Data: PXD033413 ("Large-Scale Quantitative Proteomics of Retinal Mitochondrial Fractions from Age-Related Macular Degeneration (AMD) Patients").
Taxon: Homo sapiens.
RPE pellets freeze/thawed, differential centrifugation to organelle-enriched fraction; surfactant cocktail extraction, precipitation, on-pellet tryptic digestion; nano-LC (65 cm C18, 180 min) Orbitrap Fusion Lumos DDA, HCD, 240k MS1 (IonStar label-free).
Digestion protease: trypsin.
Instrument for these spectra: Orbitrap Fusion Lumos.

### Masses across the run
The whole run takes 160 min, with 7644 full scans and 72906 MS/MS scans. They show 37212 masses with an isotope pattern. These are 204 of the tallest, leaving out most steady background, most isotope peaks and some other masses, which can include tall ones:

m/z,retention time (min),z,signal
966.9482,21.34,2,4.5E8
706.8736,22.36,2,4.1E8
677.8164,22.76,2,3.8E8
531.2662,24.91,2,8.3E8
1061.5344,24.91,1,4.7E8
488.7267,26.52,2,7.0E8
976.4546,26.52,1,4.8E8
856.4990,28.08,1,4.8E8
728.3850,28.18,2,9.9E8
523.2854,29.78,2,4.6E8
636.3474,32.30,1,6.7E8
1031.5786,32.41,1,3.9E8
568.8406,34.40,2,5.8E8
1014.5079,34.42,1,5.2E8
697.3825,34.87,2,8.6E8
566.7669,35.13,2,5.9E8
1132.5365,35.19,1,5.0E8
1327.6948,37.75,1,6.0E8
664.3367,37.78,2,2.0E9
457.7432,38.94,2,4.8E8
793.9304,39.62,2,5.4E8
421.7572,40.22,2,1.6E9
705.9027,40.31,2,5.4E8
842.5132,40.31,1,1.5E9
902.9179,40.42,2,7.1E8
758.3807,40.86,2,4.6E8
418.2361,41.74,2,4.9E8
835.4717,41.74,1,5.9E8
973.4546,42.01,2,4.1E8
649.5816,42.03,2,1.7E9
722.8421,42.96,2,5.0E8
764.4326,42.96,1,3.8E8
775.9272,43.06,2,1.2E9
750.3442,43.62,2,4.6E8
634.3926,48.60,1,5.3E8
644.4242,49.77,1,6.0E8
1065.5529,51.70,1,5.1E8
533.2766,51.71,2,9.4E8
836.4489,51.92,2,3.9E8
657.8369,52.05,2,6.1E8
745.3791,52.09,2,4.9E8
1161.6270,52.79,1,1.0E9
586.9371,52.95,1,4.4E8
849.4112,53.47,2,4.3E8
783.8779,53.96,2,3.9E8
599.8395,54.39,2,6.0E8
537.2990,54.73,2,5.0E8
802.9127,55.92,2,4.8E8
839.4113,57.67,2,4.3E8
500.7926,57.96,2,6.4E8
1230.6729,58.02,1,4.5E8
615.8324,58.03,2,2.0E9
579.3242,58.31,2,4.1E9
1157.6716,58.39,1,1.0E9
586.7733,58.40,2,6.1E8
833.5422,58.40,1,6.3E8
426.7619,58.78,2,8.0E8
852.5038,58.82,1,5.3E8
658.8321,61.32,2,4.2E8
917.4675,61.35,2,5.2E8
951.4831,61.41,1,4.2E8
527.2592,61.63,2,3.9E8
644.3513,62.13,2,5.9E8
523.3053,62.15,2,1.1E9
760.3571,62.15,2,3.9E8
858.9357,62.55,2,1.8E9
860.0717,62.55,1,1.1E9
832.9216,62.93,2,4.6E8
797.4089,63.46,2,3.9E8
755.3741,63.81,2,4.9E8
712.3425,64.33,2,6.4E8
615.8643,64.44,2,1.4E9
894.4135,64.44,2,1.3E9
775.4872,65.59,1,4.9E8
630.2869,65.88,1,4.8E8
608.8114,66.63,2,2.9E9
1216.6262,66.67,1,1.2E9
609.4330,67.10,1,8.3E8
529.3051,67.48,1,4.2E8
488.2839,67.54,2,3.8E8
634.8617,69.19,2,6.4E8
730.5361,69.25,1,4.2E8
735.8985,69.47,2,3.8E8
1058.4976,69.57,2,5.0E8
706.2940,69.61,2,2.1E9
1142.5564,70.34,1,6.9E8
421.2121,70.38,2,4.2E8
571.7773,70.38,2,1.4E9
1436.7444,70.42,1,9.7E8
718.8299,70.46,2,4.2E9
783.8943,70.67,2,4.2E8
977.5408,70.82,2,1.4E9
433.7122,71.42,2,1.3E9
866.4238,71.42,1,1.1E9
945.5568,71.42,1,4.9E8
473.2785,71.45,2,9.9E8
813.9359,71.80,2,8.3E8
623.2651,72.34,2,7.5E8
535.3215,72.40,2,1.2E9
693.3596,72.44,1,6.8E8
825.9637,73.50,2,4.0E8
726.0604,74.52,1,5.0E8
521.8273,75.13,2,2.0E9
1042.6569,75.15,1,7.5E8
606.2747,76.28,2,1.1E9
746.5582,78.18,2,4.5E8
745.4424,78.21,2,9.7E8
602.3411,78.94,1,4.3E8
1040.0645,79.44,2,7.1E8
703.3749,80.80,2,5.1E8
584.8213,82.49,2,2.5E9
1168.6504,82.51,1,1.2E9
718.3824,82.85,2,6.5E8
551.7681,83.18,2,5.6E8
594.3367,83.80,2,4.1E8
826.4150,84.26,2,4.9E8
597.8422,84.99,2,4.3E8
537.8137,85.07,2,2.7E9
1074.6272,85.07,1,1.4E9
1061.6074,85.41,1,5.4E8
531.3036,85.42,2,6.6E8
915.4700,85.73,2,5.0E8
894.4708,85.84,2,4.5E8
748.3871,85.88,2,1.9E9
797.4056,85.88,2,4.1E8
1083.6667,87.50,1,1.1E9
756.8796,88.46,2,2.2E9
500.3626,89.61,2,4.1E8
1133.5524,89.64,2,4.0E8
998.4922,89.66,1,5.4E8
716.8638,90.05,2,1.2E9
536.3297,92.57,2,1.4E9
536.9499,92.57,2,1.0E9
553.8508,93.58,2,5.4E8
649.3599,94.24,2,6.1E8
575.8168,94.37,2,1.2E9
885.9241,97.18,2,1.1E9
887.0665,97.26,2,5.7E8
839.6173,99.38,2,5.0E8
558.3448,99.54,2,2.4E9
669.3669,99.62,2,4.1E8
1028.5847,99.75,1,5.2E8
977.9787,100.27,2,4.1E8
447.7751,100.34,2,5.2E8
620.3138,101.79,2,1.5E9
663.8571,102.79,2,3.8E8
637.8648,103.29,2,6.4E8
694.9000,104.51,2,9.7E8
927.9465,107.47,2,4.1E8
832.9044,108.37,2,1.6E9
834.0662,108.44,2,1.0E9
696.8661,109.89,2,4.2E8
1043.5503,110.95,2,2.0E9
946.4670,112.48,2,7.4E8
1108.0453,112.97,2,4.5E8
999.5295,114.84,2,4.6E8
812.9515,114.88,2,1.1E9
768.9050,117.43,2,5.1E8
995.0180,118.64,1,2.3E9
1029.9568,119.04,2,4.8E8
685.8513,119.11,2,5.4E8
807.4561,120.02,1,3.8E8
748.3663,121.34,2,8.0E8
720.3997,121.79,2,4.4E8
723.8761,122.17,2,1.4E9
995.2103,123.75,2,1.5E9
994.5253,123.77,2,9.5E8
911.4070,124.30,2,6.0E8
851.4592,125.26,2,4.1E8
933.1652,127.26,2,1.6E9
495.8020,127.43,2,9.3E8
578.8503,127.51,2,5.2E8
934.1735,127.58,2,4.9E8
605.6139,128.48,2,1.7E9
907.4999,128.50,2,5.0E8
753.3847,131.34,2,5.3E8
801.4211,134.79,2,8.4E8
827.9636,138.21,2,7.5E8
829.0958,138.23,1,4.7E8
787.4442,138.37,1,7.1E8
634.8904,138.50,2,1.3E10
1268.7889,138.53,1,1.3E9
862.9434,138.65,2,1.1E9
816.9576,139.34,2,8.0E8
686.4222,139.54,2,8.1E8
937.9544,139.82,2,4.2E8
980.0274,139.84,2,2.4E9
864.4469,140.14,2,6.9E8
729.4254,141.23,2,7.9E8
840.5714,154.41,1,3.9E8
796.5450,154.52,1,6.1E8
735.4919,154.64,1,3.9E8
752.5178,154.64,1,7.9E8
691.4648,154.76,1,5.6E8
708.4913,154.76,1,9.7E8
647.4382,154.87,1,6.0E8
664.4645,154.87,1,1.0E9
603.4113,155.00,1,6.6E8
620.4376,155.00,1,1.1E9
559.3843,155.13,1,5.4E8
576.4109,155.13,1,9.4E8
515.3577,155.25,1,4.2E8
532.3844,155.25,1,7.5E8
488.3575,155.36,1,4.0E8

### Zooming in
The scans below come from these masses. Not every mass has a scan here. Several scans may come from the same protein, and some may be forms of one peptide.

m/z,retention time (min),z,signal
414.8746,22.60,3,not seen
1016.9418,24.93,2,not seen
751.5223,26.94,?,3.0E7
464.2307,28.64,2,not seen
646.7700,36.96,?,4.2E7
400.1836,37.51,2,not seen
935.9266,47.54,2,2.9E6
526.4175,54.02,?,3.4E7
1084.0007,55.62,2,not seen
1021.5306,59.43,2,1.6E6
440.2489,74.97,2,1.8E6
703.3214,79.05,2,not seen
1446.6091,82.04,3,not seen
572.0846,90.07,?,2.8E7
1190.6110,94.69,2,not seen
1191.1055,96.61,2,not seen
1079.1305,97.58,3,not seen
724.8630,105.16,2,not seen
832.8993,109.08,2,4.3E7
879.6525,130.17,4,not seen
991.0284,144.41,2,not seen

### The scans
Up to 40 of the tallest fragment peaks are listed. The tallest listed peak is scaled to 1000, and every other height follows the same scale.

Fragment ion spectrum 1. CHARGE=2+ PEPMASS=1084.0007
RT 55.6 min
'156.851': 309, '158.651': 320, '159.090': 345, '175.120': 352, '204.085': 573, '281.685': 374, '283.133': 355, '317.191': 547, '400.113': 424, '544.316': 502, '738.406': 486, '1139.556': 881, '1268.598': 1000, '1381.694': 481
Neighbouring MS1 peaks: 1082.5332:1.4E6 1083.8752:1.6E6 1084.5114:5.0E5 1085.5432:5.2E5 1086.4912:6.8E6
Proposed peptides: {"[-17.0265]-QSLSSADNLESDAQGHQVAAR": "high"}
What each peak is:
y1 175.120
y3 317.191
y5 544.316
y7 738.406
y11 1139.556
y12 1268.598
y13 1381.694

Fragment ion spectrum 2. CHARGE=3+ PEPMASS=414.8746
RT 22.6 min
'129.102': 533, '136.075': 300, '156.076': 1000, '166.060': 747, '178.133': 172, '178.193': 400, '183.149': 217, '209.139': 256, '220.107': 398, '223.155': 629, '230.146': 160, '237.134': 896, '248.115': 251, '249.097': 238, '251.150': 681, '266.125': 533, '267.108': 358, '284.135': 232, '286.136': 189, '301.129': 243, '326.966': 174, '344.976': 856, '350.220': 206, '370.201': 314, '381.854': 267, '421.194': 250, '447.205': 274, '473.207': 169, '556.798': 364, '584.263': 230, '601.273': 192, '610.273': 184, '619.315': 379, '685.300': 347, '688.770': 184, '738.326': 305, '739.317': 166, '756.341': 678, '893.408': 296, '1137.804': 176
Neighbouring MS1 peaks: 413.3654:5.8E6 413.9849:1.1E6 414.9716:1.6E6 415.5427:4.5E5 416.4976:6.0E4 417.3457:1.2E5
Proposed peptides: {"VHIHATYHQH": "very high"}
What each peak is:
Y immonium 136.075
y1 156.076
a2 209.139
internal HI-28 223.155
b2 237.134
internal HI 251.150
y2-18 266.125
y2-17 267.108
y2 284.135
internal YH 301.129
b3 350.220
y9^3 381.854
y3 421.194
y7^2 447.205
y4 584.263
y5 685.300
y6-18 738.326
y6-17 739.317
y6 756.341
y7 893.408

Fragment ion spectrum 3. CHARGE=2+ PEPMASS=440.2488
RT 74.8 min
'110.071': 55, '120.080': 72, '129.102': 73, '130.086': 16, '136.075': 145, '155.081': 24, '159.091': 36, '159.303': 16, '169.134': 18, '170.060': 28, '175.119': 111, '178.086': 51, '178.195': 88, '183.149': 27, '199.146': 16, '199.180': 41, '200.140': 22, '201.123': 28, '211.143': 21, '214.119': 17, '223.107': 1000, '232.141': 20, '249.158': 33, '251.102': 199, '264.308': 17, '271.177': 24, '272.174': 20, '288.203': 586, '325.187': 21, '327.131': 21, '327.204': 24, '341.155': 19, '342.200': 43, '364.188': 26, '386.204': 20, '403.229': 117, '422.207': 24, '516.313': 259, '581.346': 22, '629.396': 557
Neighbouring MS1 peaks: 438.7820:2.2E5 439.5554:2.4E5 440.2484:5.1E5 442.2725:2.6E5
Proposed peptides: {"SYLLDLR": "very high"}
What each peak is:
Y immonium 136.075
y1 175.119
a2 223.107
b2 251.102
y2-17 271.177
y2 288.203
internal LLD 342.200
b3 364.188
y3-17 386.204
y3 403.229
y4 516.313
y5 629.396

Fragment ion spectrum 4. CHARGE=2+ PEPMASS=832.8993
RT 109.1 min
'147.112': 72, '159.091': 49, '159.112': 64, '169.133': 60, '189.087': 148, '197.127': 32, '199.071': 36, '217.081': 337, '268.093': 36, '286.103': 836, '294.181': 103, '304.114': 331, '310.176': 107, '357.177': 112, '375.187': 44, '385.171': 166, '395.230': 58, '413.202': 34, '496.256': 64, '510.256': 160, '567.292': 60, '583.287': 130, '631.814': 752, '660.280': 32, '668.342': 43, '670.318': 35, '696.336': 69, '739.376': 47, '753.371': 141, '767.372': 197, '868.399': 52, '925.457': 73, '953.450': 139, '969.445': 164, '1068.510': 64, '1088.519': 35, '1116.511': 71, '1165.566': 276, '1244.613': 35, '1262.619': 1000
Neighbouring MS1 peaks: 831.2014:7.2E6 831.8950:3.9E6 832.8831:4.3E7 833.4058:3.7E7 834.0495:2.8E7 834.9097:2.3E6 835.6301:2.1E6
Proposed peptides: {"SESVPPVTDWAWYK": "very high"}
What each peak is:
y1 147.112
W immonium 159.091
internal VP-28 169.133
a2 189.087
internal VP 197.127
b2-18 199.071
b2 217.081
b3-18 286.103
internal VPP 294.181
b3 304.114
y2 310.176
b4-18 385.171
internal PPVT 395.230
internal ESVP 413.202
y3 496.256
internal PPVTD 510.256
y4 567.292
y9^2 583.287
y10^2 631.814
internal PVTDWA 670.318
internal PPVTDW 696.336
y5 753.371
y6 868.399
y7 969.445
y8 1068.510
y9 1165.566
y10-18 1244.613
y10 1262.619

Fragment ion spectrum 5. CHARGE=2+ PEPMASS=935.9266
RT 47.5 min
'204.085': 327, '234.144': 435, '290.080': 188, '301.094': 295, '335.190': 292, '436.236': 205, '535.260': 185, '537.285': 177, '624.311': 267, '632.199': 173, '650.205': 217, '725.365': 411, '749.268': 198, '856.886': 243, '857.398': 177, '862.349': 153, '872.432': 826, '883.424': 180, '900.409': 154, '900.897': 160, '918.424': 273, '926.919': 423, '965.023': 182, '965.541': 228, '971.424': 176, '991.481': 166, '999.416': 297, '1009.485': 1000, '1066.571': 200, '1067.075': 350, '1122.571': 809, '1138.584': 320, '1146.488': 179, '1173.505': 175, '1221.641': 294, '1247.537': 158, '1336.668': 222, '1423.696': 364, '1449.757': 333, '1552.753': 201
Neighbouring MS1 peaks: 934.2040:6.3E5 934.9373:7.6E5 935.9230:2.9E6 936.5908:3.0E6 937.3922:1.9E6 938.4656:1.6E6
Proposed peptides: {"ASC[+57.0215]ESDVLHFTSTTTSK": "very high"}
What each peak is:
y2 234.144
internal C[+57.0215]E 290.080
b3-18 301.094
y3 335.190
y4 436.236
y5 537.285
y6 624.311
b6-18 632.199
b6 650.205
y7 725.365
b7 749.268
y15^2 856.886
b8 862.349
y8 872.432
y16^2 900.409
parent-18^2 926.919
a9 971.424
y9-18 991.481
b9 999.416
y9 1009.485
y10 1122.571
b10 1146.488
y11 1221.641
b11 1247.537
y12 1336.668
y13 1423.696
y14 1552.753

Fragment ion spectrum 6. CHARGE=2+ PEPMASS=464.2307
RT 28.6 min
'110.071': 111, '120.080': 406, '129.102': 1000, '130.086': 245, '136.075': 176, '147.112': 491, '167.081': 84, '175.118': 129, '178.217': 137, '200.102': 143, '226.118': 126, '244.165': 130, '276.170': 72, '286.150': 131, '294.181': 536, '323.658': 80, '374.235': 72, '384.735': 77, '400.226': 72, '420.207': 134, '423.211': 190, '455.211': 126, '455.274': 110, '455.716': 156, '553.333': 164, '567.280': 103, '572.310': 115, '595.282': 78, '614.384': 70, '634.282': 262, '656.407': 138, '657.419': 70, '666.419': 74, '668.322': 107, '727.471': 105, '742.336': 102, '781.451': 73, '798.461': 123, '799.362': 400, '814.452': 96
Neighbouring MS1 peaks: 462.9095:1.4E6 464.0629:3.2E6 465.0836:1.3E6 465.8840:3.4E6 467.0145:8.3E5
Proposed peptides: {"KGFGEDFK": "very high"}
What each peak is:
F immonium 120.080
y1-18 129.102
y1-17 130.086
y1 147.112
y2-18 276.170
y2 294.181
parent-17^2 455.716
b6 634.282
y6 742.336
y7 799.362

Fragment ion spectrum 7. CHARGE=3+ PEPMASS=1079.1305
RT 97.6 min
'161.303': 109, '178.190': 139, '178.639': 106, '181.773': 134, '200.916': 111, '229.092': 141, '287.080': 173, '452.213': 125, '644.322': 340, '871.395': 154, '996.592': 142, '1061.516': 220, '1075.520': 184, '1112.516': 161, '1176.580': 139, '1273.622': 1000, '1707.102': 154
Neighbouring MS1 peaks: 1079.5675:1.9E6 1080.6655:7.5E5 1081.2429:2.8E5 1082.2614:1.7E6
Proposed peptides: {"NNFDTEEYC[+57.0215]MAVC[+57.0215]GSAIPTTAASTPDAVDK": "low"}
What each peak is:
b2 229.092
y6 644.322
y11 1075.520
y13 1273.622

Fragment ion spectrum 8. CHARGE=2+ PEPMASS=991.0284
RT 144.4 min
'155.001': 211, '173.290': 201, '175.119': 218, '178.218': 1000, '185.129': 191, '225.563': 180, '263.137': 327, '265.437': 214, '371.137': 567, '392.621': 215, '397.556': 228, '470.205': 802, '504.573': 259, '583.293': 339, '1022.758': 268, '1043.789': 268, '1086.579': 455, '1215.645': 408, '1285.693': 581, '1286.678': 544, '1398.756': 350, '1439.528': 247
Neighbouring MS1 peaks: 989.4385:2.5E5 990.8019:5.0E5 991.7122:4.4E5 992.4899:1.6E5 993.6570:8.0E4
Proposed peptides: {"[-17.0265]-QMQVLLAQVQNSEQLLR": "high"}
What each peak is:
y1 175.119
internal LA 185.129
b3 371.137
b4 470.205
b5 583.293
y9 1086.579
y11 1285.693
y12 1398.756

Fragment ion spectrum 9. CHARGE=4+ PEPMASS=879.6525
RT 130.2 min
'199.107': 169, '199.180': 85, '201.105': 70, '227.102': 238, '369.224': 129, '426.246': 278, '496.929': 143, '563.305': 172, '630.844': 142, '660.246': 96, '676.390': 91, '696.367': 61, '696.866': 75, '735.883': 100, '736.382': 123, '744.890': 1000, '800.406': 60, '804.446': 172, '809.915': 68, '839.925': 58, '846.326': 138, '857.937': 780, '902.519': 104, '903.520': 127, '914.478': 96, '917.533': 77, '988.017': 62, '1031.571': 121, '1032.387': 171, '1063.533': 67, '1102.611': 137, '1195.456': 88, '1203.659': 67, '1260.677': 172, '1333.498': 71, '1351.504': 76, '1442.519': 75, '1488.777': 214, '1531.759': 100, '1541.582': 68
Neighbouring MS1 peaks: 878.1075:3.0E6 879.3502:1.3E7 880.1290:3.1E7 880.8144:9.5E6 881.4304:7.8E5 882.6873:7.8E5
Proposed peptides: {"VDSDDQWGEYSC[+57.0215]VFLPEPMGTANIQLHGPPR": "very high"}
What each peak is:
internal PE-28 199.107
internal PE 227.102
y3 369.224
y4 426.246
y14^3 496.929
y5 563.305
y12^2 630.844
b6 660.246
y6 676.390
y13^2 696.367
y13^2 M+1 696.866
y14-18^2 735.883
y14-17^2 736.382
y14^2 744.890
y15-18^2 800.406
y7 804.446
b7 846.326
y16^2 857.937
y17^2 914.478
y8 917.533
y18^2 988.017
y9 1031.571
b9 1032.387
y10 1102.611
b10 1195.456
y11 1203.659
y12 1260.677
b12 1442.519
y14 1488.777
b13 1541.582

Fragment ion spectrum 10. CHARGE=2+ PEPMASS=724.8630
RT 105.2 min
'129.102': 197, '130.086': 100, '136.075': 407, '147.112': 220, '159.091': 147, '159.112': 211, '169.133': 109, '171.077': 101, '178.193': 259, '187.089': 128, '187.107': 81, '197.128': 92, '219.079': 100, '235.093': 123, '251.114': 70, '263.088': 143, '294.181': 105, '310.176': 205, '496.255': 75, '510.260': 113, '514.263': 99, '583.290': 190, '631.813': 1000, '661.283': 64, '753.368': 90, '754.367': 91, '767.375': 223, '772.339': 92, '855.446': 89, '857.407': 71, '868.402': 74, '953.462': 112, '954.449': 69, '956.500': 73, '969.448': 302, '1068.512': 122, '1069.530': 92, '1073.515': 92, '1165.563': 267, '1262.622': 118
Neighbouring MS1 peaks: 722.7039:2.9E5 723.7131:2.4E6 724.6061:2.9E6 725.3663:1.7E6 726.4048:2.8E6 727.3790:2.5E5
Compared with scan 4, this peptide measures about 216.07 Da lighter. The peaks in common include that scan's y5, y6, y7, y8, y9, y9^2, y10 and y10^2.
Proposed peptides: {"SVPPVTDWAWYK": "very high"}
What each peak is:
y1-18 129.102
y1-17 130.086
Y immonium 136.075
y1 147.112
W immonium 159.091
a2 159.112
internal VP-28 169.133
b2 187.107
internal VP 197.128
internal VPP 294.181
y2 310.176
y3 496.255
y9^2 583.290
y10^2 631.813
y5 753.368
y6 868.402
b9 953.462
y7 969.448
y8 1068.512
y9 1165.563
y10 1262.622

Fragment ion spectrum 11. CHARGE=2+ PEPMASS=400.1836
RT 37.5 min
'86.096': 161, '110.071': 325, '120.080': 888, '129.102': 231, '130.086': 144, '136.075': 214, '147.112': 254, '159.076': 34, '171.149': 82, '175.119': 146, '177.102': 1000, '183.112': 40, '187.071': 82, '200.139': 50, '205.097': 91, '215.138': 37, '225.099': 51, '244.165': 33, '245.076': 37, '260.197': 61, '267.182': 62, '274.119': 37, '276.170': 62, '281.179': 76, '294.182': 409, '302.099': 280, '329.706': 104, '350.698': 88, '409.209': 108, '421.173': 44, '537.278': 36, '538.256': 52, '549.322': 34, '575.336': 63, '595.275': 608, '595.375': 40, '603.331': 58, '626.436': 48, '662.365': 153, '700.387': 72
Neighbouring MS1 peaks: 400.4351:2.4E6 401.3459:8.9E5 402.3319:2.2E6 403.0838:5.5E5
Proposed peptides: {"GFGEDFK": "very high"}
What each peak is:
F immonium 120.080
y1-18 129.102
y1-17 130.086
y1 147.112
internal GE-28 159.076
a2 177.102
internal GE 187.071
b2 205.097
internal ED 245.076
y2-18 276.170
y2 294.182
internal GED 302.099
y3 409.209
y4 538.256
y5 595.275

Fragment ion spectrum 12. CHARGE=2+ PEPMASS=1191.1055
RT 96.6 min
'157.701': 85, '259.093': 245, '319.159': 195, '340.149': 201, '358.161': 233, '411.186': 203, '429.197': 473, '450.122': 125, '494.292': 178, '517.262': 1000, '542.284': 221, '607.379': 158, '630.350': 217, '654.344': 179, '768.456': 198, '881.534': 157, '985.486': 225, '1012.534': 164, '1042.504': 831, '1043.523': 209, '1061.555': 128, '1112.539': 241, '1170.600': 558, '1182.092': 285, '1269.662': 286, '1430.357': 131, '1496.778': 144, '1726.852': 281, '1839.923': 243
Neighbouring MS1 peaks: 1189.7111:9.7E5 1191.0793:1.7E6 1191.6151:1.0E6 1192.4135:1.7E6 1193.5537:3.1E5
Proposed peptides: {"EEVAILDDNLVKGPEELPTGN[+0.9840]K": "high"}
What each peak is:
b2 259.093
y3 319.159
b3-18 340.149
b3 358.161
b4-18 411.186
b4 429.197
y5 517.262
b5 542.284
y6 630.350
y9 985.486
y19^2 1012.534
y10 1042.504
b10 1112.539
y11 1170.600
parent-18^2 1182.092
y12 1269.662
y14 1496.778
y16 1726.852
y17 1839.923

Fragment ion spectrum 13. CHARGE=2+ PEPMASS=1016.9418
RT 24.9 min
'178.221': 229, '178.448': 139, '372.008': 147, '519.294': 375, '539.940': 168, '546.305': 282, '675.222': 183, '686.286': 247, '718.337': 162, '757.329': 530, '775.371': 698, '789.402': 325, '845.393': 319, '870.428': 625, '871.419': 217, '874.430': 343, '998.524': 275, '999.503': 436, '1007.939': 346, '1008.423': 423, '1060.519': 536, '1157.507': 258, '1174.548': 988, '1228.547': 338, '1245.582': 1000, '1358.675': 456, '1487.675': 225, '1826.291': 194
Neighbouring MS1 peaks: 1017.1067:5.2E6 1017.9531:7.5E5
Proposed peptides: {"GGNDSDELANGEVGGDRNEK": "high"}
What each peak is:
y4 546.305
b7 675.222
y6 718.337
y7 775.371
y16^2 845.393
y8 874.430
parent-18^2 1007.939
parent-17^2 1008.423
y10 1060.519
y11-17 1157.507
y11 1174.548
y12-17 1228.547
y12 1245.582
y13 1358.675

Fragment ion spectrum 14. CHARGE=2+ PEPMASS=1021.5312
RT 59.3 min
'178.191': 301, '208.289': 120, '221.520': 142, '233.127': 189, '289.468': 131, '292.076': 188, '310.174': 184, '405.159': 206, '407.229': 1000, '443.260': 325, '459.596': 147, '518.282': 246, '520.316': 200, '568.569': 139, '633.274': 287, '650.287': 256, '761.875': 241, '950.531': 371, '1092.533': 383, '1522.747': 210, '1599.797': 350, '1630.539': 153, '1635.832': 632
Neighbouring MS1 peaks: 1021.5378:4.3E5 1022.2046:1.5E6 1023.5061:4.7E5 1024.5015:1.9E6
Proposed peptides: {"KKGEPGPPDADGPLYLPYK": "high"}
What each peak is:
y2 310.174
y3 407.229
b4 443.260
y4 520.316
b15^2 761.875
y8 950.531
b11 1092.533
b15 1522.747
y15 1599.797
b16 1635.832

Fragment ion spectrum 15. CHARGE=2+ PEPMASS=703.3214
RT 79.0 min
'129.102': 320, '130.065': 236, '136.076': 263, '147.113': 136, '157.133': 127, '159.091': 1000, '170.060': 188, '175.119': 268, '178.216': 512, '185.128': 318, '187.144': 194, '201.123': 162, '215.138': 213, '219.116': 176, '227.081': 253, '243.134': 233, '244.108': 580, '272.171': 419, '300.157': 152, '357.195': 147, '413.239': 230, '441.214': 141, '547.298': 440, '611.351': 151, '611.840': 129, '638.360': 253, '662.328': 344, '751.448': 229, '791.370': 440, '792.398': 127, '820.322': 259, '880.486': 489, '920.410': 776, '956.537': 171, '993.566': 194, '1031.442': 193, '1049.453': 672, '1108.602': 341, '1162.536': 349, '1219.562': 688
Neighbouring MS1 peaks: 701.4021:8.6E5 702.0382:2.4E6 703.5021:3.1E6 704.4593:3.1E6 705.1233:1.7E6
Proposed peptides: {"WGLEEEDFQPR": "very high"}
What each peak is:
W immonium 159.091
y1 175.119
internal LE-28 215.138
internal LE 243.134
b2 244.108
y2 272.171
internal GLE 300.157
b3 357.195
y4 547.298
y5 662.328
y6 791.370
y7 920.410
y8-18 1031.442
y8 1049.453
y9 1162.536
y10 1219.562

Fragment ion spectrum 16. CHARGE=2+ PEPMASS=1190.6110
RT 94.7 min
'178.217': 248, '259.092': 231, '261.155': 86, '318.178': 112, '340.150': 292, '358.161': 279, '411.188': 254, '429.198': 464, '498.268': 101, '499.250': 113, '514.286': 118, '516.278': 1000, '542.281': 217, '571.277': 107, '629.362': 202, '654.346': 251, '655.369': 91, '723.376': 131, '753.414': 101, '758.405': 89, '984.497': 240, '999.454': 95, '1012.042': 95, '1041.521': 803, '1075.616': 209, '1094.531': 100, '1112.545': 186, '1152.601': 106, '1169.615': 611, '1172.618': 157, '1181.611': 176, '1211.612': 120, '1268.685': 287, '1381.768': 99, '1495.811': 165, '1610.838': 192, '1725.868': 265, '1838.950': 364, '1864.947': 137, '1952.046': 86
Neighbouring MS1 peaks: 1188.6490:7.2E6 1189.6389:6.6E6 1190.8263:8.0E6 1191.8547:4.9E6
Against scan 12, the neutral mass is about 0.99 Da lighter. The peaks in common include that scan's b2, b3, b4, b5 and b10. Shifted by that mass: that scan's y3 to 318.178, y5 to 516.278, y6 to 629.362, y9 to 984.497, y10 to 1041.521.
Proposed peptides: {"EEVAILDDNLVKGPEELPTGNK": "very high"}
What each peak is:
b2 259.092
y2 261.155
y3 318.178
b3-18 340.150
b3 358.161
b4-18 411.188
b4 429.198
y5-18 498.268
y5-17 499.250
a5 514.286
y5 516.278
b5 542.281
y6 629.362
b6 655.369
y7 758.405
y9 984.497
b9 999.454
y19^2 1012.042
y10 1041.521
b10-18 1094.531
b10 1112.545
y11 1169.615
parent-18^2 1181.611
b11 1211.612
y12 1268.685
y13 1381.768
y14 1495.811
y15 1610.838
y16 1725.868
y17 1838.950
b17 1864.947
y18 1952.046

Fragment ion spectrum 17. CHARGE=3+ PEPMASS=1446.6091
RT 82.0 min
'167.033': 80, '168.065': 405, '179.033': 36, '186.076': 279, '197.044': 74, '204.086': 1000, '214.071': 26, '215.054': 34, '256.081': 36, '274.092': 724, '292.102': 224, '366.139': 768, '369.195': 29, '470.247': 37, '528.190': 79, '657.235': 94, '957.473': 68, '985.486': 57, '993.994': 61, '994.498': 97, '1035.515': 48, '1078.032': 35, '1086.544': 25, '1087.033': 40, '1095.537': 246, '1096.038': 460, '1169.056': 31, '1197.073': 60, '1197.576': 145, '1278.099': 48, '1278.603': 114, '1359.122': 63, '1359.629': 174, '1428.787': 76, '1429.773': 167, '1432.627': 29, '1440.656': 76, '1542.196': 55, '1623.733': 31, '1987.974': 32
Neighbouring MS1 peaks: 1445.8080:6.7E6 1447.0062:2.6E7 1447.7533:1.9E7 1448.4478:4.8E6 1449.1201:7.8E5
Proposed peptides: unidentified

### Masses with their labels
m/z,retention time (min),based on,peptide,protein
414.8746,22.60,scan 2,VHIHATYHQH,BSG
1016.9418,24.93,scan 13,GGNDSDELANGEVGGDRNEK,MIA3
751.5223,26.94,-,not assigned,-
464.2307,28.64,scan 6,KGFGEDFK,HEXA
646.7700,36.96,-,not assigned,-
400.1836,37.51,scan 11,GFGEDFK,HEXA
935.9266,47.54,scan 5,ASC[+57.0215]ESDVLHFTSTTTSK,IGF1R
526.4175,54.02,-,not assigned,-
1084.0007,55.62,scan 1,[-17.0265]-QSLSSADNLESDAQGHQVAAR,ARFGEF2
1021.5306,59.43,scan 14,KKGEPGPPDADGPLYLPYK,RRBP1
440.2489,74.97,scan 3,SYLLDLR,C1orf43
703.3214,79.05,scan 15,WGLEEEDFQPR,P3H4
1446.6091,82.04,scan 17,not assigned,-
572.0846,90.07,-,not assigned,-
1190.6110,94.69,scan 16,EEVAILDDNLVKGPEELPTGNK,SLC5A5
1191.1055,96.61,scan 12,EEVAILDDNLVKGPEELPTGN[+0.9840]K,SLC5A5
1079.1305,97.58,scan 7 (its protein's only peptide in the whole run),NNFDTEEYC[+57.0215]MAVC[+57.0215]GSAIPTTAASTPDAVDK (uncertain),"APP (or a close relative), if the peptide is right (rests on one peptide)"
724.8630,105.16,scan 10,SVPPVTDWAWYK,BSG
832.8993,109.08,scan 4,SESVPPVTDWAWYK,BSG
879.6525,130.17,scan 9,VDSDDQWGEYSC[+57.0215]VFLPEPMGTANIQLHGPPR,BSG
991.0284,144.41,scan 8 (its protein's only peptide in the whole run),[-17.0265]-QMQVLLAQVQNSEQLLR,RABEP2 (rests on one peptide)

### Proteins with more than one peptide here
- Scans 2, 4, 9 and 10: 4 peptides of Basigin (BSG, P35613). These scans cover residues 79-88, 192-222 and 244-257 of its 385 residues.
- Scans 6 and 11: 2 peptides of Beta-hexosaminidase subunit alpha (HEXA, P06865). These scans cover residues 342-349 of its 529 residues.